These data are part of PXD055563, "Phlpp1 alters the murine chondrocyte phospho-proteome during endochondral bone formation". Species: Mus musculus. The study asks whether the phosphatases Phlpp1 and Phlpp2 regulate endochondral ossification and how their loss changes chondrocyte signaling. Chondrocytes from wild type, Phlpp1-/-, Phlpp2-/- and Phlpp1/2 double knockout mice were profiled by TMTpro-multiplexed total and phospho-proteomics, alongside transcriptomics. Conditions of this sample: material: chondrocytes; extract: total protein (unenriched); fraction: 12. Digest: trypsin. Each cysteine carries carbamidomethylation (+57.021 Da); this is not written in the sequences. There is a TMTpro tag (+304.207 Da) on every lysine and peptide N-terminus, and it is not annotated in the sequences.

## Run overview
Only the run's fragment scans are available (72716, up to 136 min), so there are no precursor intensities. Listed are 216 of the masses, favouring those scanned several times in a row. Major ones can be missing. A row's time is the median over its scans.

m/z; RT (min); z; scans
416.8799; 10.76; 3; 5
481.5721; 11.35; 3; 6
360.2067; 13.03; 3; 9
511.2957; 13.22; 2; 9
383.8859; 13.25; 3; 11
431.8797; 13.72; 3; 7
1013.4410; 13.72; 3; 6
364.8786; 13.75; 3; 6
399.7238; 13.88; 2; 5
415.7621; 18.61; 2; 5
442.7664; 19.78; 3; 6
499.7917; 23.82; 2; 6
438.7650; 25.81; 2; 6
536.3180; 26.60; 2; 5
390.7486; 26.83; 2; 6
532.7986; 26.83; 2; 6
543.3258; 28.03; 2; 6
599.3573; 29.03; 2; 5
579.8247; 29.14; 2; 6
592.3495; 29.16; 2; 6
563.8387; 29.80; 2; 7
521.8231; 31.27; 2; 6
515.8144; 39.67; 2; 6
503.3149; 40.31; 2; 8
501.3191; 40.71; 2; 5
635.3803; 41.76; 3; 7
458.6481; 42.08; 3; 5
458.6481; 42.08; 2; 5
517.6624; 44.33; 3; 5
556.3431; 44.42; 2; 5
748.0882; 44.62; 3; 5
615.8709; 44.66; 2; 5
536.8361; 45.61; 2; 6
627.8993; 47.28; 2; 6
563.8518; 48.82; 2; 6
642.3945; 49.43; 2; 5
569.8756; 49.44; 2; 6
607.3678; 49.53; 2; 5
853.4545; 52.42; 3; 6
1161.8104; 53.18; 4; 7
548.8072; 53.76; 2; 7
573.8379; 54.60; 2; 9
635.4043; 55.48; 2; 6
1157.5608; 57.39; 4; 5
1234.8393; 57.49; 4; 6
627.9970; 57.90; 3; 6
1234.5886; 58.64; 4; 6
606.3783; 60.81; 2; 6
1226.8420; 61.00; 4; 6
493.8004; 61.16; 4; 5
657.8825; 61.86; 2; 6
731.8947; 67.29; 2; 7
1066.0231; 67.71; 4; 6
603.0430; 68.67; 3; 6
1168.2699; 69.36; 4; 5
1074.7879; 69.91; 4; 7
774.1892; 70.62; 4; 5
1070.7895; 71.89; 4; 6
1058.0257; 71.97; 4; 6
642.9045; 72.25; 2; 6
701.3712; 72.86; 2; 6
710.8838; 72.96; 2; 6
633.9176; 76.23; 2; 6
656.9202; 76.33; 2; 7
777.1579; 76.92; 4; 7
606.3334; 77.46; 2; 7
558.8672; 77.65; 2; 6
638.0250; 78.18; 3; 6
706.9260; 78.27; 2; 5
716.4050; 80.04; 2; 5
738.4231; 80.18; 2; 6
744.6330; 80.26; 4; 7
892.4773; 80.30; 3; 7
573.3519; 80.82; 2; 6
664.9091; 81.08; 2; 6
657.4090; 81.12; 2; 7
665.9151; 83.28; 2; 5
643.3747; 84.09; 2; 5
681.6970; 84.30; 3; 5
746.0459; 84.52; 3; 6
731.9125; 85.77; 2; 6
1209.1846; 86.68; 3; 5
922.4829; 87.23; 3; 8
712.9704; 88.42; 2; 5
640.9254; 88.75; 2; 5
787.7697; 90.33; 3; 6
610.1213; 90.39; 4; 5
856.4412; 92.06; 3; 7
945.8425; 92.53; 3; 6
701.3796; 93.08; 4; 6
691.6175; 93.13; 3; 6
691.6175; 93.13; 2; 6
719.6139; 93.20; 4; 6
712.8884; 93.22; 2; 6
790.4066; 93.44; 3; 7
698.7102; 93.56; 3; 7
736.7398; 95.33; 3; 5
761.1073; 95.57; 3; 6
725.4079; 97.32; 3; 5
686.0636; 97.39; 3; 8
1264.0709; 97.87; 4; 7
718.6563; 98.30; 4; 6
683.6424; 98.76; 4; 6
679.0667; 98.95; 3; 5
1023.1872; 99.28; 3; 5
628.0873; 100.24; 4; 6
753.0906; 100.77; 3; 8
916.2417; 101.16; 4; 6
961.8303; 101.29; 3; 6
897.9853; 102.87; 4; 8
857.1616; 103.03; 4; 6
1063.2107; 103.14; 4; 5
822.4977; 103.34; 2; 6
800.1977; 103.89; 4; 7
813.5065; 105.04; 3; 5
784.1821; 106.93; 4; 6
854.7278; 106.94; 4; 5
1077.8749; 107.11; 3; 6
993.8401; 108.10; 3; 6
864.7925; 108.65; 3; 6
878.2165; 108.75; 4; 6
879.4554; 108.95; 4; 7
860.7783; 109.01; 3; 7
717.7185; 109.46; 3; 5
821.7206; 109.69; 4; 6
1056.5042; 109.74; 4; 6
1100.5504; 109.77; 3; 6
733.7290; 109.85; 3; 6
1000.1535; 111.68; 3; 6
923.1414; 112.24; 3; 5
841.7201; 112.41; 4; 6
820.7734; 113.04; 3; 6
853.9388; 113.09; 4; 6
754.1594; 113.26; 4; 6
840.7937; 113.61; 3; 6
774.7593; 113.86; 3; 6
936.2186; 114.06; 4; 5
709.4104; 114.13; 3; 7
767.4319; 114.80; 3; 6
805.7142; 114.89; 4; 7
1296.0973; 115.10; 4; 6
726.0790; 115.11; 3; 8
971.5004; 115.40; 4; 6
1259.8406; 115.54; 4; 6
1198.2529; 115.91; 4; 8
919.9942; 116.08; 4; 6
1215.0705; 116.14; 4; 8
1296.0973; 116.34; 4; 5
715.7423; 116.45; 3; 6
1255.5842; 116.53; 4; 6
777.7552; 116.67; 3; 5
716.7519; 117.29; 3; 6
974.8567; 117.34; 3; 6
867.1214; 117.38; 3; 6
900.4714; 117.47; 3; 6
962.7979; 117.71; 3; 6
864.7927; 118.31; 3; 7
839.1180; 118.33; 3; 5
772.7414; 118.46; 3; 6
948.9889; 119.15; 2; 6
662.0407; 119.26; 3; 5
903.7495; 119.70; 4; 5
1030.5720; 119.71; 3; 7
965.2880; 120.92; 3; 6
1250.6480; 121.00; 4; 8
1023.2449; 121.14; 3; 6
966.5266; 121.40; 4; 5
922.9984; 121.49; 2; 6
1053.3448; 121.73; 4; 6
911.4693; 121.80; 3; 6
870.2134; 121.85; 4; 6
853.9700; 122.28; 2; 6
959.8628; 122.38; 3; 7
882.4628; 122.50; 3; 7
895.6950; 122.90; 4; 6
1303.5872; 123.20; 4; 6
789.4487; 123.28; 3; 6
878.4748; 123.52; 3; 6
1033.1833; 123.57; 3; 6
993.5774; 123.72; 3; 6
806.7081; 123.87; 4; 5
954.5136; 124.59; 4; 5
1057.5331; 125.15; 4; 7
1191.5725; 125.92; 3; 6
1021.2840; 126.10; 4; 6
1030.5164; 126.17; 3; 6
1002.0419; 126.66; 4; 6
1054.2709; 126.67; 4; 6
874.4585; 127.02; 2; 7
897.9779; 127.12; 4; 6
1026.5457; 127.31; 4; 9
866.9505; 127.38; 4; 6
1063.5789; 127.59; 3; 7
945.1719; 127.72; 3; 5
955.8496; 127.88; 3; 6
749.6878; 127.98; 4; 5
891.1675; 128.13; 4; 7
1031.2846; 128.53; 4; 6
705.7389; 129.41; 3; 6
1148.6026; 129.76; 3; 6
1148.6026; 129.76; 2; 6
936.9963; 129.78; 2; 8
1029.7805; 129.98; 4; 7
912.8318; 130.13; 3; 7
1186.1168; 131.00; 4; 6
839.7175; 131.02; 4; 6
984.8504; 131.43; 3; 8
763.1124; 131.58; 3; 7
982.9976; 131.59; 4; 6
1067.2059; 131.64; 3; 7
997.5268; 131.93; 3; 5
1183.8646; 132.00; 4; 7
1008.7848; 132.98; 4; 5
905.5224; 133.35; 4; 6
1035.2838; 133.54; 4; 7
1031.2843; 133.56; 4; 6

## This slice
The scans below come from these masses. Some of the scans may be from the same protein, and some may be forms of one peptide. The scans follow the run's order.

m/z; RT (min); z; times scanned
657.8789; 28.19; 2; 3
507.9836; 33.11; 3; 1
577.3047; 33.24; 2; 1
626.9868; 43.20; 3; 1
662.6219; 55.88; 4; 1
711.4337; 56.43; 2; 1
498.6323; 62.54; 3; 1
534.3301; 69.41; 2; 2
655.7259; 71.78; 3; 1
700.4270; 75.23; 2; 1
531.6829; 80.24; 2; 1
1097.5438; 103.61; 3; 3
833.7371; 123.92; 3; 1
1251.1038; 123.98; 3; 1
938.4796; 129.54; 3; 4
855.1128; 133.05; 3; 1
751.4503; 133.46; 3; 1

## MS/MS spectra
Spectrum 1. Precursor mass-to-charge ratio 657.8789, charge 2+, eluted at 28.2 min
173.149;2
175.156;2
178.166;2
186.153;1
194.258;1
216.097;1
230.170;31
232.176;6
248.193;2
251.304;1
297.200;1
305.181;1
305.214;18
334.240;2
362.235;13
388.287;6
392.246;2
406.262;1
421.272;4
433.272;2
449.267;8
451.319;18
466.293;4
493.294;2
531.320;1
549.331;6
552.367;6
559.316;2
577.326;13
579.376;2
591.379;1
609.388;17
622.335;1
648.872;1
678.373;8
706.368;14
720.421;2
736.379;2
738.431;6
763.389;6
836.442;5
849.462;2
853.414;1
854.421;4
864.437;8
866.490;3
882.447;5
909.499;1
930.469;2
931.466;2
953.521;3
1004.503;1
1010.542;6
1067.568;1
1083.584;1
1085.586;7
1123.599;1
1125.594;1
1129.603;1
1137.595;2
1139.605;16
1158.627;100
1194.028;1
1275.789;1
What each peak is: 305.214 -> tag ion; 451.319 -> y1; 609.388 -> y3; 706.368 -> b4; 362.235 -> b1; 577.326 -> b3; 678.373 -> a4; 449.267 -> b2; 864.437 -> b6; 549.331 -> a3; 738.431 -> y4; 763.389 -> b5; 552.367 -> y2; 836.442 -> a6; 421.272 -> a2; 953.521 -> y6; 866.490 -> y5; 559.316 -> b3-H2O; 720.421 -> y4-H2O; 849.462 -> y5-NH3; 334.240 -> a1; 591.379 -> y3-H2O; 648.872 -> precursor-H2O^2+
Likeliest peptide: GSQEGTK - 99%
From: E3 ubiquitin-protein ligase TRIP12 (Trip12, G5E870)

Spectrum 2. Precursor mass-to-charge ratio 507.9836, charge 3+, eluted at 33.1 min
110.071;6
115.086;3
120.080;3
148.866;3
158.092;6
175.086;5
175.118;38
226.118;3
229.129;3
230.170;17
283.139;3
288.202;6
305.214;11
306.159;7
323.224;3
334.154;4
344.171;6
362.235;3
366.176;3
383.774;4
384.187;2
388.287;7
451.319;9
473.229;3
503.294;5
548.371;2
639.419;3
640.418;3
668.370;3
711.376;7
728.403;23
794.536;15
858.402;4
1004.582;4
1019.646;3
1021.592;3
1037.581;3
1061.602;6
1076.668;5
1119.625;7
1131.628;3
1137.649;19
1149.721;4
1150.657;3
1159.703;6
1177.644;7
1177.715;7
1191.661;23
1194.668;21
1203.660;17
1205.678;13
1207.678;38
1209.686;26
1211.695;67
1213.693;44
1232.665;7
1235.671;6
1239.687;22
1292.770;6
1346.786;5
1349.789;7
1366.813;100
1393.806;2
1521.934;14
What each peak is: 175.118 -> y1; 728.403 -> y7; 794.536 -> b2; 1521.934 -> precursor; 305.214 -> tag ion; 1177.715 -> b6; 711.376 -> y7-NH3; 158.092 -> y1-NH3; 1159.703 -> b6-H2O; 1076.668 -> b5; 503.294 -> y5; 1149.721 -> a6; 362.235 -> b1; 1019.646 -> b4; 229.129 -> y2-NH3
Likeliest peptide: GKPQGTVAR - 99%
From: Large ribosomal subunit protein uL16 (Rpl10, Q6ZWV3) (or a close relative)

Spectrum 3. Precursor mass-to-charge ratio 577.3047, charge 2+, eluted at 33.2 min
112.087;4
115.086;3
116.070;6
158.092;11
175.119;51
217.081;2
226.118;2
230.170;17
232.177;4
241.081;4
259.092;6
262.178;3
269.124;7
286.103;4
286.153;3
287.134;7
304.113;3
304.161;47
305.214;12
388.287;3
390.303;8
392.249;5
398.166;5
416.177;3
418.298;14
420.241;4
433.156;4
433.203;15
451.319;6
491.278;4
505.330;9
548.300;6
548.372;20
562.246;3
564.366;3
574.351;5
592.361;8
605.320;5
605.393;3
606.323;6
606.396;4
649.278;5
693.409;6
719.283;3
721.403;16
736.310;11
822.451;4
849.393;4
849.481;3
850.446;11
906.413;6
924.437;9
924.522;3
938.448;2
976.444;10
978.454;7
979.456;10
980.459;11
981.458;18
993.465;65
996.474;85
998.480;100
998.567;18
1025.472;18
What each peak is: 175.119 -> y1; 304.161 -> y2; 721.403 -> b4; 433.203 -> y3; 418.298 -> b1; 305.214 -> tag ion; 158.092 -> y1-NH3; 736.310 -> y6; 850.446 -> b5; 505.330 -> b2; 592.361 -> b3; 390.303 -> a1; 287.134 -> y2-NH3; 693.409 -> a4; 649.278 -> y5; 574.351 -> b3-H2O; 822.451 -> a5; 286.103 -> internal-SSE-H2O; 112.087 -> R-NH3 immonium; 433.156 -> internal-SSEE; 719.283 -> y6-NH3; 304.113 -> internal-SSE; 286.153 -> y2-H2O; 562.246 -> y4; 564.366 -> a3; 416.177 -> y3-NH3
Likeliest peptide: ISSEEER - 99%
From: MICOS complex subunit Mic19 (Chchd3, Q9CRB9)

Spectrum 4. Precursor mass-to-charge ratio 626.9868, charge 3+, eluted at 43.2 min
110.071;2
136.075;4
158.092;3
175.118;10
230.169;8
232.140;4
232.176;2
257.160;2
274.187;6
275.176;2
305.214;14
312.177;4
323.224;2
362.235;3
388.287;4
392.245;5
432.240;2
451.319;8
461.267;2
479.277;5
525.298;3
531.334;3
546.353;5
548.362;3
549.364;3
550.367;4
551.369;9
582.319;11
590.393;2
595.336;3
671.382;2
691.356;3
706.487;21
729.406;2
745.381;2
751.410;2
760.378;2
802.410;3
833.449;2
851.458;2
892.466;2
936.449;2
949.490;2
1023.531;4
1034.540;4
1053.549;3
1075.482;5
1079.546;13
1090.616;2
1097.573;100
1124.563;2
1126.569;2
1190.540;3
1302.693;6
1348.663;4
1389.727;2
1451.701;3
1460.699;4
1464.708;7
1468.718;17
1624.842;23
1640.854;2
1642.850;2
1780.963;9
What each peak is: nothing assigned
Likeliest peptide: none found

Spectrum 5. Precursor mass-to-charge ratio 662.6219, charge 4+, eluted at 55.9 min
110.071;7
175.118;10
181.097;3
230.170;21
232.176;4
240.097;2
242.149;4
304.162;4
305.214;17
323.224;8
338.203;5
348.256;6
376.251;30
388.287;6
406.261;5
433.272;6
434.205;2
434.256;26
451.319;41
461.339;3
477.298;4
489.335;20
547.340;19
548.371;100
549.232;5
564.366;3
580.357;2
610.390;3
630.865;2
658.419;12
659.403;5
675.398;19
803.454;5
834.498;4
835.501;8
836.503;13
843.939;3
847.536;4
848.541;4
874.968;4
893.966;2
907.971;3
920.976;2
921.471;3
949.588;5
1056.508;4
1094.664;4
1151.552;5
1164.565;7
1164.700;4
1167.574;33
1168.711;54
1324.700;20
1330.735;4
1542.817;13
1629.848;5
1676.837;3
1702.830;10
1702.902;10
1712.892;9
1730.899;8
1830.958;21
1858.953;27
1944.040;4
What each peak is: 548.371 -> y2; 451.319 -> y1; 1858.953 -> b14; 434.256 -> b1; 1830.958 -> a14; 547.340 -> b2; 675.398 -> b3; 305.214 -> tag ion; 1542.817 -> b11; 658.419 -> y3-H2O; 1702.902 -> a13; 1712.892 -> b13-H2O; 1730.899 -> b13; 1629.848 -> b12; 803.454 -> b4; 406.261 -> a1; 659.403 -> y3-NH3; 1330.735 -> b9; 242.149 -> internal-LQ; 921.471 -> b14-NH3^2+; 920.976 -> b14-H2O^2+
Likeliest peptide: ELQQAQTARPDSTQIQPK - 99%
From: PIH1 domain-containing protein 1 (Pih1d1, Q9CQJ2)

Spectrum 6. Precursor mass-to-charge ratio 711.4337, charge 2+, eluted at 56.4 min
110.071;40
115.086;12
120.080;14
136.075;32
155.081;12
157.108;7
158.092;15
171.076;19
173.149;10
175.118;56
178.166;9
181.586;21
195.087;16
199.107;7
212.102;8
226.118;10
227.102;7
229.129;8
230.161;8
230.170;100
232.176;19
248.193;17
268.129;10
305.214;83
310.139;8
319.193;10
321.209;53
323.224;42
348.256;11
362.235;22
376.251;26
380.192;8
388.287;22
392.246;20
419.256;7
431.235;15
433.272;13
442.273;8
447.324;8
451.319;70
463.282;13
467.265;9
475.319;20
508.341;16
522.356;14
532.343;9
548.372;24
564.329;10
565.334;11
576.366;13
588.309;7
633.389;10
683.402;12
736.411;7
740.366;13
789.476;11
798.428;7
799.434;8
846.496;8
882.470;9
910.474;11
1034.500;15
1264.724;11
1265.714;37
What each peak is: 305.214 -> tag ion; 451.319 -> y1; 548.372 -> y2; 362.235 -> b1; 475.319 -> b2; 576.366 -> b3; 789.476 -> y5; 633.389 -> b4; 447.324 -> a2; 846.496 -> y6
Likeliest peptide: GLTGPSGPK - 85% or anything else - 15%
From: Collagen alpha-1(XVI) chain (Col16a1, Q8BLX7)

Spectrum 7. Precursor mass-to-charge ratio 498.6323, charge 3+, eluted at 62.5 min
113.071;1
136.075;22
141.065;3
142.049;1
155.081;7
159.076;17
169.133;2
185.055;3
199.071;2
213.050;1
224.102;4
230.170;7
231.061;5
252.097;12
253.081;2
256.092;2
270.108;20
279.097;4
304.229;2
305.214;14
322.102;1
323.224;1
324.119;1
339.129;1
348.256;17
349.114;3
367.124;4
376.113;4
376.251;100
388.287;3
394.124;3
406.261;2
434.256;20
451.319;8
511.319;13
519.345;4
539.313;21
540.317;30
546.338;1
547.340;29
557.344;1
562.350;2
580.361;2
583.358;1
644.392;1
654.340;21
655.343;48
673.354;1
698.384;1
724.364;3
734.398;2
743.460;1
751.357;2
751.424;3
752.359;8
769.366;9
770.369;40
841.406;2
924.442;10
What each peak is: 547.340 -> b2; 434.256 -> b1; 305.214 -> tag ion; 451.319 -> y1; 519.345 -> a2; 751.424 -> y4; 734.398 -> y4-NH3; 580.361 -> y2; 562.350 -> y2-H2O; 406.261 -> a1; 743.460 -> b4; 644.392 -> b3
Likeliest peptide: EIPVGNEK - 90%
From: Cathepsin K (Ctsk, P55097)

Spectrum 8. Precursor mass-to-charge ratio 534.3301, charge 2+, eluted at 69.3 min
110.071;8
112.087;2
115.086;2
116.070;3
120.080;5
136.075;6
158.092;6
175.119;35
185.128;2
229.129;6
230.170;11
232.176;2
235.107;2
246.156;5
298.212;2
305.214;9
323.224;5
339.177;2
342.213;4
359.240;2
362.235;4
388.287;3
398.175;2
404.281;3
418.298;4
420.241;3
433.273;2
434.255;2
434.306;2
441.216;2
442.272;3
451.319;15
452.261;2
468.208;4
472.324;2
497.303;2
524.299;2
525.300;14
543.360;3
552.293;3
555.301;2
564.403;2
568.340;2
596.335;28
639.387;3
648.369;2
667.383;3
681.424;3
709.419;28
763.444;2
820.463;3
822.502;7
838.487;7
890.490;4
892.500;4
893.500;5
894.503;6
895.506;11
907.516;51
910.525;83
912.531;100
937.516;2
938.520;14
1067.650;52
What each peak is: 1067.650 -> precursor; 175.119 -> y1; 709.419 -> b4; 596.335 -> b3; 525.300 -> b2; 305.214 -> tag ion; 822.502 -> b5; 158.092 -> y1-NH3; 136.075 -> Y immonium; 229.129 -> y2-NH3; 246.156 -> y2; 342.213 -> y3-NH3; 362.235 -> b1; 681.424 -> a4; 543.360 -> y5; 359.240 -> y3; 112.087 -> R-NH3 immonium; 472.324 -> y4; 568.340 -> a3; 298.212 -> internal-ALL; 497.303 -> a2
Likeliest peptide: GYALLAR - 99%
From: Cathepsin K (Ctsk, P55097)

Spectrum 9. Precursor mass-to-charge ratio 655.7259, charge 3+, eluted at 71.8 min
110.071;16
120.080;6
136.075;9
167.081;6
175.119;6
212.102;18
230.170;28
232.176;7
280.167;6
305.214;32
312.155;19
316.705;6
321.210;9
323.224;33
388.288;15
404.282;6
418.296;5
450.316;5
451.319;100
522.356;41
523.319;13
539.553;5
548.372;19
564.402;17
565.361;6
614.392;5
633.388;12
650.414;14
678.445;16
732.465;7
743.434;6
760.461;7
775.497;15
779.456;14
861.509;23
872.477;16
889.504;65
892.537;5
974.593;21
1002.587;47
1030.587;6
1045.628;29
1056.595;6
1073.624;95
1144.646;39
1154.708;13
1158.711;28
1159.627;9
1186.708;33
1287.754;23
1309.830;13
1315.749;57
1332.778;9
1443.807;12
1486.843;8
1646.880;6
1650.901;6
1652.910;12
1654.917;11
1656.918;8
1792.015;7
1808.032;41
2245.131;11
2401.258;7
What each peak is: 451.319 -> y1; 1073.624 -> b7; 889.504 -> b5; 1315.749 -> b9; 1002.587 -> b6; 522.356 -> y2; 1186.708 -> b8; 305.214 -> tag ion; 1045.628 -> a7; 1158.711 -> a8; 1287.754 -> a9; 861.509 -> a5; 974.593 -> a6; 872.477 -> b5-NH3; 650.414 -> y3; 779.456 -> y4; 633.388 -> y3-NH3; 1443.807 -> b10; 1486.843 -> y11-H2O; 732.465 -> a4; 760.461 -> b4; 743.434 -> b4-NH3; 1056.595 -> b7-NH3; 892.537 -> y5; 614.392 -> b3-NH3
Likeliest peptide: RVAEELALEQAK - 99%
From: MICOS complex subunit Mic19 (Chchd3, Q9CRB9)

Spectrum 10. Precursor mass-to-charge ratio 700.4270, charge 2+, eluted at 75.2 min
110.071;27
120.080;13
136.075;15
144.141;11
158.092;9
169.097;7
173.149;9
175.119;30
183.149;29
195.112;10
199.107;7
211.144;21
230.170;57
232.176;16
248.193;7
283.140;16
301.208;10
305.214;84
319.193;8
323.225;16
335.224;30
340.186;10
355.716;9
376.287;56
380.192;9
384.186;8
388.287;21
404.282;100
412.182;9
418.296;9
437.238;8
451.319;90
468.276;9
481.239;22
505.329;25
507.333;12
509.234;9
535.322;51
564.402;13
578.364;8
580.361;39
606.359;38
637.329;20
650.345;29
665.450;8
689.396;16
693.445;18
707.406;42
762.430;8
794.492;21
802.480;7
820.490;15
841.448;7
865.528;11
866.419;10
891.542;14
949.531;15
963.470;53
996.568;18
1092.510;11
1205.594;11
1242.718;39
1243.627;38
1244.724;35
What each peak is: 404.282 -> b1; 451.319 -> y1; 305.214 -> tag ion; 376.287 -> a1; 535.322 -> b2; 707.406 -> b4; 580.361 -> y2; 606.359 -> b3; 794.492 -> y4; 996.568 -> y6; 693.445 -> y3; 689.396 -> b4-H2O; 820.490 -> b5; 949.531 -> b6; 865.528 -> y5; 578.364 -> a3; 802.480 -> b5-H2O
Likeliest peptide: VMATIEK - 99%
From: B cell CLL/lymphoma 7C (Bcl7c, A0A0U1RNX8)

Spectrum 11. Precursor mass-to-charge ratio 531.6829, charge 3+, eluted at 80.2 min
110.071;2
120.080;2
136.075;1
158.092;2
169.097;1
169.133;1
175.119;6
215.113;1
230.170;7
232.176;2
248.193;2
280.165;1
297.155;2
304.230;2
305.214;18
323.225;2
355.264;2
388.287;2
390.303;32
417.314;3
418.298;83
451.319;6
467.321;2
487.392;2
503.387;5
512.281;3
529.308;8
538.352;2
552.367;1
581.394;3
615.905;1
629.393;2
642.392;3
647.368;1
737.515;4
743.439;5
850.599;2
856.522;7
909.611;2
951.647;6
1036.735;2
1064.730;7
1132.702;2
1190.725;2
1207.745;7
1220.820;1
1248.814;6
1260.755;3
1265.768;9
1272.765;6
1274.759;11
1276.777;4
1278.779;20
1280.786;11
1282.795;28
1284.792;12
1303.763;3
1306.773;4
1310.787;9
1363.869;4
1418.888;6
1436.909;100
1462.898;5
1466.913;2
What each peak is: 305.214 -> tag ion; 529.308 -> y5; 1064.730 -> b4; 856.522 -> y8; 175.119 -> y1; 1248.814 -> b6; 951.647 -> b3; 743.439 -> y7; 737.515 -> b1; 642.392 -> y6; 581.394 -> b5^2+; 512.281 -> y5-NH3; 158.092 -> y1-NH3; 850.599 -> b2; 1036.735 -> a4; 467.321 -> b3-H2O^2+; 615.905 -> b6-H2O^2+; 215.113 -> y2-NH3; 1220.820 -> a6
Likeliest peptide: KITLPSIGR - 90%
From: SEC23-interacting protein (Sec23ip, Q6NZC7)

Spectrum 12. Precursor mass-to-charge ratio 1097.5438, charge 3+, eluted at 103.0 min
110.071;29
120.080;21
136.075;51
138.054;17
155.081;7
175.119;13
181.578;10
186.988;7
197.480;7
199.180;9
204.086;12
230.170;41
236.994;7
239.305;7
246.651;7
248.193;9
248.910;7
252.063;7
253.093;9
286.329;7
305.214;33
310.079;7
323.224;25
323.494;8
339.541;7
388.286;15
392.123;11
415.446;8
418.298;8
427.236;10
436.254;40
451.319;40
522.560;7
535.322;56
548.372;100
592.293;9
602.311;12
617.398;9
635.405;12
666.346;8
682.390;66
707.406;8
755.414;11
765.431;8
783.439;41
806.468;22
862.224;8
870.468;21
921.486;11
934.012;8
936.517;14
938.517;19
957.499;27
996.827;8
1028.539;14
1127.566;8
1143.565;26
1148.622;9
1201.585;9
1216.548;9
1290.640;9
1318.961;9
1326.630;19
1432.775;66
What each peak is: nothing assigned
Likeliest peptide: no confident match

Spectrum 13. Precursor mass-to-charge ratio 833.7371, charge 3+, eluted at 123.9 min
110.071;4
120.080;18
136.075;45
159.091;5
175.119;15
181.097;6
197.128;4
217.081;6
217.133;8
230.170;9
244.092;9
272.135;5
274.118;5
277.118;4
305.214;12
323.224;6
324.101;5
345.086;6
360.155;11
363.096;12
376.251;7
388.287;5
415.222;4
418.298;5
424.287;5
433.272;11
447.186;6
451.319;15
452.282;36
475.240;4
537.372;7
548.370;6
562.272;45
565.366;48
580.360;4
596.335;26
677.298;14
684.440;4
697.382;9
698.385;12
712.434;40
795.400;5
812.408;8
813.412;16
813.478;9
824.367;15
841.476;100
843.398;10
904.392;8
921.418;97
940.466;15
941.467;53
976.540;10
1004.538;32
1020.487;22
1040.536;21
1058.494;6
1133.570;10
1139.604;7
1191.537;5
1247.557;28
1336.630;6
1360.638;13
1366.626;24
What each peak is: 841.476 -> b4; 921.418 -> y7; 565.366 -> b2; 136.075 -> Y immonium; 562.272 -> y4; 712.434 -> b3; 452.282 -> b1; 1004.538 -> b5; 1366.626 -> b8; 1020.487 -> y8; 120.080 -> F immonium; 175.119 -> y1; 824.367 -> y6; 677.298 -> y5; 363.096 -> internal-CSD; 305.214 -> tag ion; 360.155 -> internal-PFD; 1133.570 -> y9; 976.540 -> a5; 813.478 -> a4; 904.392 -> y7-NH3; 537.372 -> a2; 345.086 -> internal-CSD-H2O; 447.186 -> internal-PFDS; 272.135 -> y2-NH3; 324.101 -> internal-YC; 159.091 -> W immonium; 424.287 -> a1; 274.118 -> internal-SW; 277.118 -> internal-FE; 684.440 -> a3; 475.240 -> y3; 197.128 -> internal-VP
Likeliest peptide: FIFEYCSDIVPFDSWNR - 99%
From: Tumor necrosis factor receptor superfamily member 10B (Tnfrsf10b, Q9QZM4)
Further peaks fit a co-eluting peptide: AGYTDQVVIGMDVAASEFYR (3+), giving 433.272 -> b2; 596.335 -> b3; 697.382 -> b4; 812.408 -> b5; 843.398 -> y7; 940.466 -> b6

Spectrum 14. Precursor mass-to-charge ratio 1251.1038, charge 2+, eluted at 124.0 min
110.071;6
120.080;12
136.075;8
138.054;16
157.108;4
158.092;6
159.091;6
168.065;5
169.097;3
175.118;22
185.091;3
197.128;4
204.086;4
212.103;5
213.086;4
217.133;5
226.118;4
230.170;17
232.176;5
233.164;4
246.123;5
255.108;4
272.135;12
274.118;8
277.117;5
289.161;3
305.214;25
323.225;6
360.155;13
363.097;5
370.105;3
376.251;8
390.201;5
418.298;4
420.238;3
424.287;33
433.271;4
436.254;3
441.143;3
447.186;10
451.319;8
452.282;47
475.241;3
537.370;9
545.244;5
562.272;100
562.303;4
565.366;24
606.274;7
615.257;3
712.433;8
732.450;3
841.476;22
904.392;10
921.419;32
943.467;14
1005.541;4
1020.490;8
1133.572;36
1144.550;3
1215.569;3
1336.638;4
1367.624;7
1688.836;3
What each peak is: 562.272 -> y4; 452.282 -> b1; 1133.572 -> y9; 424.287 -> a1; 921.419 -> y7; 305.214 -> tag ion; 565.366 -> b2; 841.476 -> b4; 175.118 -> y1; 360.155 -> internal-PFD; 120.080 -> F immonium; 272.135 -> y2-NH3; 447.186 -> internal-PFDS; 904.392 -> y7-NH3; 537.370 -> a2; 136.075 -> Y immonium; 712.433 -> b3; 274.118 -> internal-SW; 1020.490 -> y8; 159.091 -> W immonium; 158.092 -> y1-NH3; 277.117 -> internal-FE; 363.097 -> internal-CSD; 246.123 -> internal-SW-CO; 390.201 -> internal-IFE; 545.244 -> y4-NH3; 197.128 -> internal-VP; 157.108 -> y1-H2O; 475.241 -> y3; 289.161 -> y2
Likeliest peptide: FIFEYCSDIVPFDSWNR with an M+2 precursor - 99%
From: Tumor necrosis factor receptor superfamily member 10B (Tnfrsf10b, Q9QZM4)

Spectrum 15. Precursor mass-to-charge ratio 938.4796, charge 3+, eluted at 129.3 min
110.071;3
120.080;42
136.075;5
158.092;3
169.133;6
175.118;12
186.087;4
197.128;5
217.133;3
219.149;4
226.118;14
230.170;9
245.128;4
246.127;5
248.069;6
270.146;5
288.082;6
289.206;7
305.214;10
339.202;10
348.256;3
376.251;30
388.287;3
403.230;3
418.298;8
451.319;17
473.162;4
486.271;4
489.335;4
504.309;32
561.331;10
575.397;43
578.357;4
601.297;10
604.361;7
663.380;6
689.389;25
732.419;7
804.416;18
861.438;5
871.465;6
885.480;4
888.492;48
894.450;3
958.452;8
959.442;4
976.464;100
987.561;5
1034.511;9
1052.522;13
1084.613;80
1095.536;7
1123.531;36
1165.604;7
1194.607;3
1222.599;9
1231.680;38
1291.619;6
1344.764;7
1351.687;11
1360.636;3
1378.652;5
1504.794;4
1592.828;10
What each peak is: 976.464 -> b7; 1084.613 -> y9; 888.492 -> y7; 120.080 -> F immonium; 1231.680 -> y10; 1123.531 -> b8; 504.309 -> b2; 376.251 -> b1; 689.389 -> b4; 804.416 -> b5; 226.118 -> internal-PQ; 175.118 -> y1; 561.331 -> b3; 305.214 -> tag ion; 601.297 -> internal-PQLFD; 339.202 -> internal-PQL; 1222.599 -> b9; 958.452 -> b7-H2O; 1344.764 -> y11; 1095.536 -> a8; 288.082 -> internal-DGD; 663.380 -> y5; 1291.619 -> b10-H2O; 248.069 -> internal-SC; 169.133 -> internal-PV-CO; 871.465 -> y7-NH3; 987.561 -> y8; 861.438 -> b6; 197.128 -> internal-PV; 959.442 -> b7-NH3; 1504.794 -> y12; 245.128 -> internal-FP; 186.087 -> internal-QG; 486.271 -> internal-PQLF; 348.256 -> a1; 1194.607 -> a9; 403.230 -> y3; 217.133 -> internal-FP-CO; 158.092 -> y1-NH3
Likeliest peptide: AQGQDGDFVSCIFPVPQLFDLR - 99%
From: Collagen alpha-1(XVI) chain (Col16a1, Q8BLX7)

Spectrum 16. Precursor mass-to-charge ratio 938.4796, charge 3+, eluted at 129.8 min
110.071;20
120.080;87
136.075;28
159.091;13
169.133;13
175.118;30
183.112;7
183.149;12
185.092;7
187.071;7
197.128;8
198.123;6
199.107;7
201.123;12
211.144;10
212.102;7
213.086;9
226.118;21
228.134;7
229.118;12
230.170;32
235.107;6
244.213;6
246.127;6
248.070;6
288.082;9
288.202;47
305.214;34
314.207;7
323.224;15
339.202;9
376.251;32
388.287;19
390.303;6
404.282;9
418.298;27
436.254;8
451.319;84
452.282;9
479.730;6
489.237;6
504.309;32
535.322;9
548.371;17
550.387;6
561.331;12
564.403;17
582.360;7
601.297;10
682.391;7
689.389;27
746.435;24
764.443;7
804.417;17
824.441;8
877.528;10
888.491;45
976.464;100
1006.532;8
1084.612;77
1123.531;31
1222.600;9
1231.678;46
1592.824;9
The same precursor as scan 15 and at about the same time. Shared peaks include that scan's b5, b7, b8, b9, y1, y7, y9 and y10.
What each peak is: 976.464 -> b7; 120.080 -> F immonium; 1084.612 -> y9; 288.202 -> y2; 1231.678 -> y10; 888.491 -> y7; 305.214 -> tag ion; 376.251 -> b1; 504.309 -> b2; 1123.531 -> b8; 175.118 -> y1; 689.389 -> b4; 226.118 -> internal-PQ; 804.417 -> b5; 169.133 -> internal-PV-CO; 201.123 -> internal-DL-CO; 229.118 -> internal-DL; 561.331 -> b3; 601.297 -> internal-PQLFD; 535.322 -> internal-PVPQL; 1222.600 -> b9; 339.202 -> internal-PQL; 288.082 -> internal-DGD; 197.128 -> internal-PV; 682.391 -> internal-PVPQLF; 248.070 -> internal-SC; 198.123 -> internal-PQ-CO
Likeliest peptide: AQGQDGDFVSCIFPVPQLFDLR - 99%
From: Collagen alpha-1(XVI) chain (Col16a1, Q8BLX7)

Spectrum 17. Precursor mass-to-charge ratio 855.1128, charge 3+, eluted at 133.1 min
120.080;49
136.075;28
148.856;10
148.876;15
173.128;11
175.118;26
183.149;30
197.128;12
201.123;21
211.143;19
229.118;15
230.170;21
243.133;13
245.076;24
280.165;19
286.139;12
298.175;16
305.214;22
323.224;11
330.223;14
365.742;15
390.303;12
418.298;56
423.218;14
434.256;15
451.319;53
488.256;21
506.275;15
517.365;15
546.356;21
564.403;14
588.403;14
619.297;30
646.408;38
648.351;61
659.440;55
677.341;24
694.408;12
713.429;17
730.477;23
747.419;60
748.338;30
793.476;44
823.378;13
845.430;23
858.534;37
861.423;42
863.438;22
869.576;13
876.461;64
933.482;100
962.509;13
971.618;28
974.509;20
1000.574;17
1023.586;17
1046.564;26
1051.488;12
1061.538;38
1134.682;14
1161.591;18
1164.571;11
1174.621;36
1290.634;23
What each peak is: 933.482 -> b6; 876.461 -> b5; 648.351 -> b3; 747.419 -> b4; 861.423 -> y8; 1061.538 -> y10; 1174.621 -> y11; 748.338 -> y7; 619.297 -> y6; 1046.564 -> b7; 175.118 -> y1; 1290.634 -> b9; 305.214 -> tag ion; 488.256 -> y5; 974.509 -> y9; 1161.591 -> b8; 434.256 -> b1; 286.139 -> internal-VEG
Likeliest peptide: EVDVEGLDEVLSLLEMGNAAR - 99%
From: Kinesin-like protein KIF7 (Kif7, B7ZNG0)

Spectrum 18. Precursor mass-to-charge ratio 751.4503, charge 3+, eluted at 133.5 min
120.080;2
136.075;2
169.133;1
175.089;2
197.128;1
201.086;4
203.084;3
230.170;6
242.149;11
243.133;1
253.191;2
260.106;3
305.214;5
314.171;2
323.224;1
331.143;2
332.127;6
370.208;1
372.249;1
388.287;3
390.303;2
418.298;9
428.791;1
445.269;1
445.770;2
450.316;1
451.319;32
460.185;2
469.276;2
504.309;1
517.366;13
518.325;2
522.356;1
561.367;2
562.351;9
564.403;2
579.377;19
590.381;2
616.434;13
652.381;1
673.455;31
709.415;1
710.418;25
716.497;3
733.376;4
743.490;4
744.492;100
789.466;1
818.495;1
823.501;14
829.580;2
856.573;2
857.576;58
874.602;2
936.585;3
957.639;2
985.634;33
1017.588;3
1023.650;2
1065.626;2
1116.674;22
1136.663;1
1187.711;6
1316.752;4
What each peak is: 744.492 -> b5; 857.576 -> b6; 985.634 -> b7; 451.319 -> y1; 673.455 -> b4; 710.418 -> y3; 1116.674 -> b8; 579.377 -> y2; 823.501 -> y4; 517.366 -> b2; 616.434 -> b3; 242.149 -> internal-LQ; 562.351 -> y2-NH3; 418.298 -> b1; 1187.711 -> b9; 332.127 -> internal-MAE; 305.214 -> tag ion; 201.086 -> internal-AE; 1316.752 -> b10; 936.585 -> y5; 716.497 -> a5; 203.084 -> internal-MA; 260.106 -> internal-QM; 561.367 -> y2-H2O; 331.143 -> internal-QMA; 390.303 -> a1; 1065.626 -> y6; 460.185 -> internal-QMAE; 314.171 -> internal-AEI; 175.089 -> internal-MA-CO; 829.580 -> a6; 957.639 -> a7; 370.208 -> internal-GALQ; 1136.663 -> y7; 243.133 -> internal-EI
Likeliest peptide: IVVGALQMAEILMQK - 99%
From: E3 ubiquitin-protein ligase TRIP12 (Trip12, G5E870)

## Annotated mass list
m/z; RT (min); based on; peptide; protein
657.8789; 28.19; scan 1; GSQEGTK; Trip12
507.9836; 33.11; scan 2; GKPQGTVAR; Rpl10 (or a close relative)
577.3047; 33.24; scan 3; ISSEEER; Chchd3
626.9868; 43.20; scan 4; unknown; -
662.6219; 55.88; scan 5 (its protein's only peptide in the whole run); ELQQAQTARPDSTQIQPK; Pih1d1 (rests on one peptide)
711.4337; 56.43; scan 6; GLTGPSGPK; Col16a1
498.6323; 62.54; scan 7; EIPVGNEK; Ctsk
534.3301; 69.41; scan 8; GYALLAR; Ctsk
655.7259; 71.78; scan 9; RVAEELALEQAK; Chchd3
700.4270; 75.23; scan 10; VMATIEK; Bcl7c
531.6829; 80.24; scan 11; KITLPSIGR; Sec23ip
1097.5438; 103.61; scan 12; unknown; -
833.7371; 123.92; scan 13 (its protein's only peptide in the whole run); FIFEYCSDIVPFDSWNR; Tnfrsf10b (rests on one peptide)
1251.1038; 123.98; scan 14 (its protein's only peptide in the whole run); FIFEYCSDIVPFDSWNR with an M+2 precursor; Tnfrsf10b (rests on one peptide)
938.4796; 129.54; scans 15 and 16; AQGQDGDFVSCIFPVPQLFDLR; Col16a1
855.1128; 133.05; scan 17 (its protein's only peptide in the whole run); EVDVEGLDEVLSLLEMGNAAR; Kif7 (rests on one peptide)
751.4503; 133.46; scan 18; IVVGALQMAEILMQK; Trip12

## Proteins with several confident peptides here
- Scans 1 and 18: 2 peptides of E3 ubiquitin-protein ligase TRIP12 (Trip12, G5E870). These scans cover residues 931-945 and 1695-1701 of its 2025 residues.
- Scans 3 and 9: 2 peptides of MICOS complex subunit Mic19 (Chchd3, Q9CRB9). These scans cover residues 65-76 and 111-117 of its 227 residues.
- Scans 6, 15 and 16: 2 peptides of Collagen alpha-1(XVI) chain (Col16a1, Q8BLX7). These scans cover residues 146-167 and 343-351 of its 1580 residues.
- Scans 7 and 8: 2 peptides of Cathepsin K (Ctsk, P55097). These scans cover residues 226-233 and 306-312 of its 329 residues.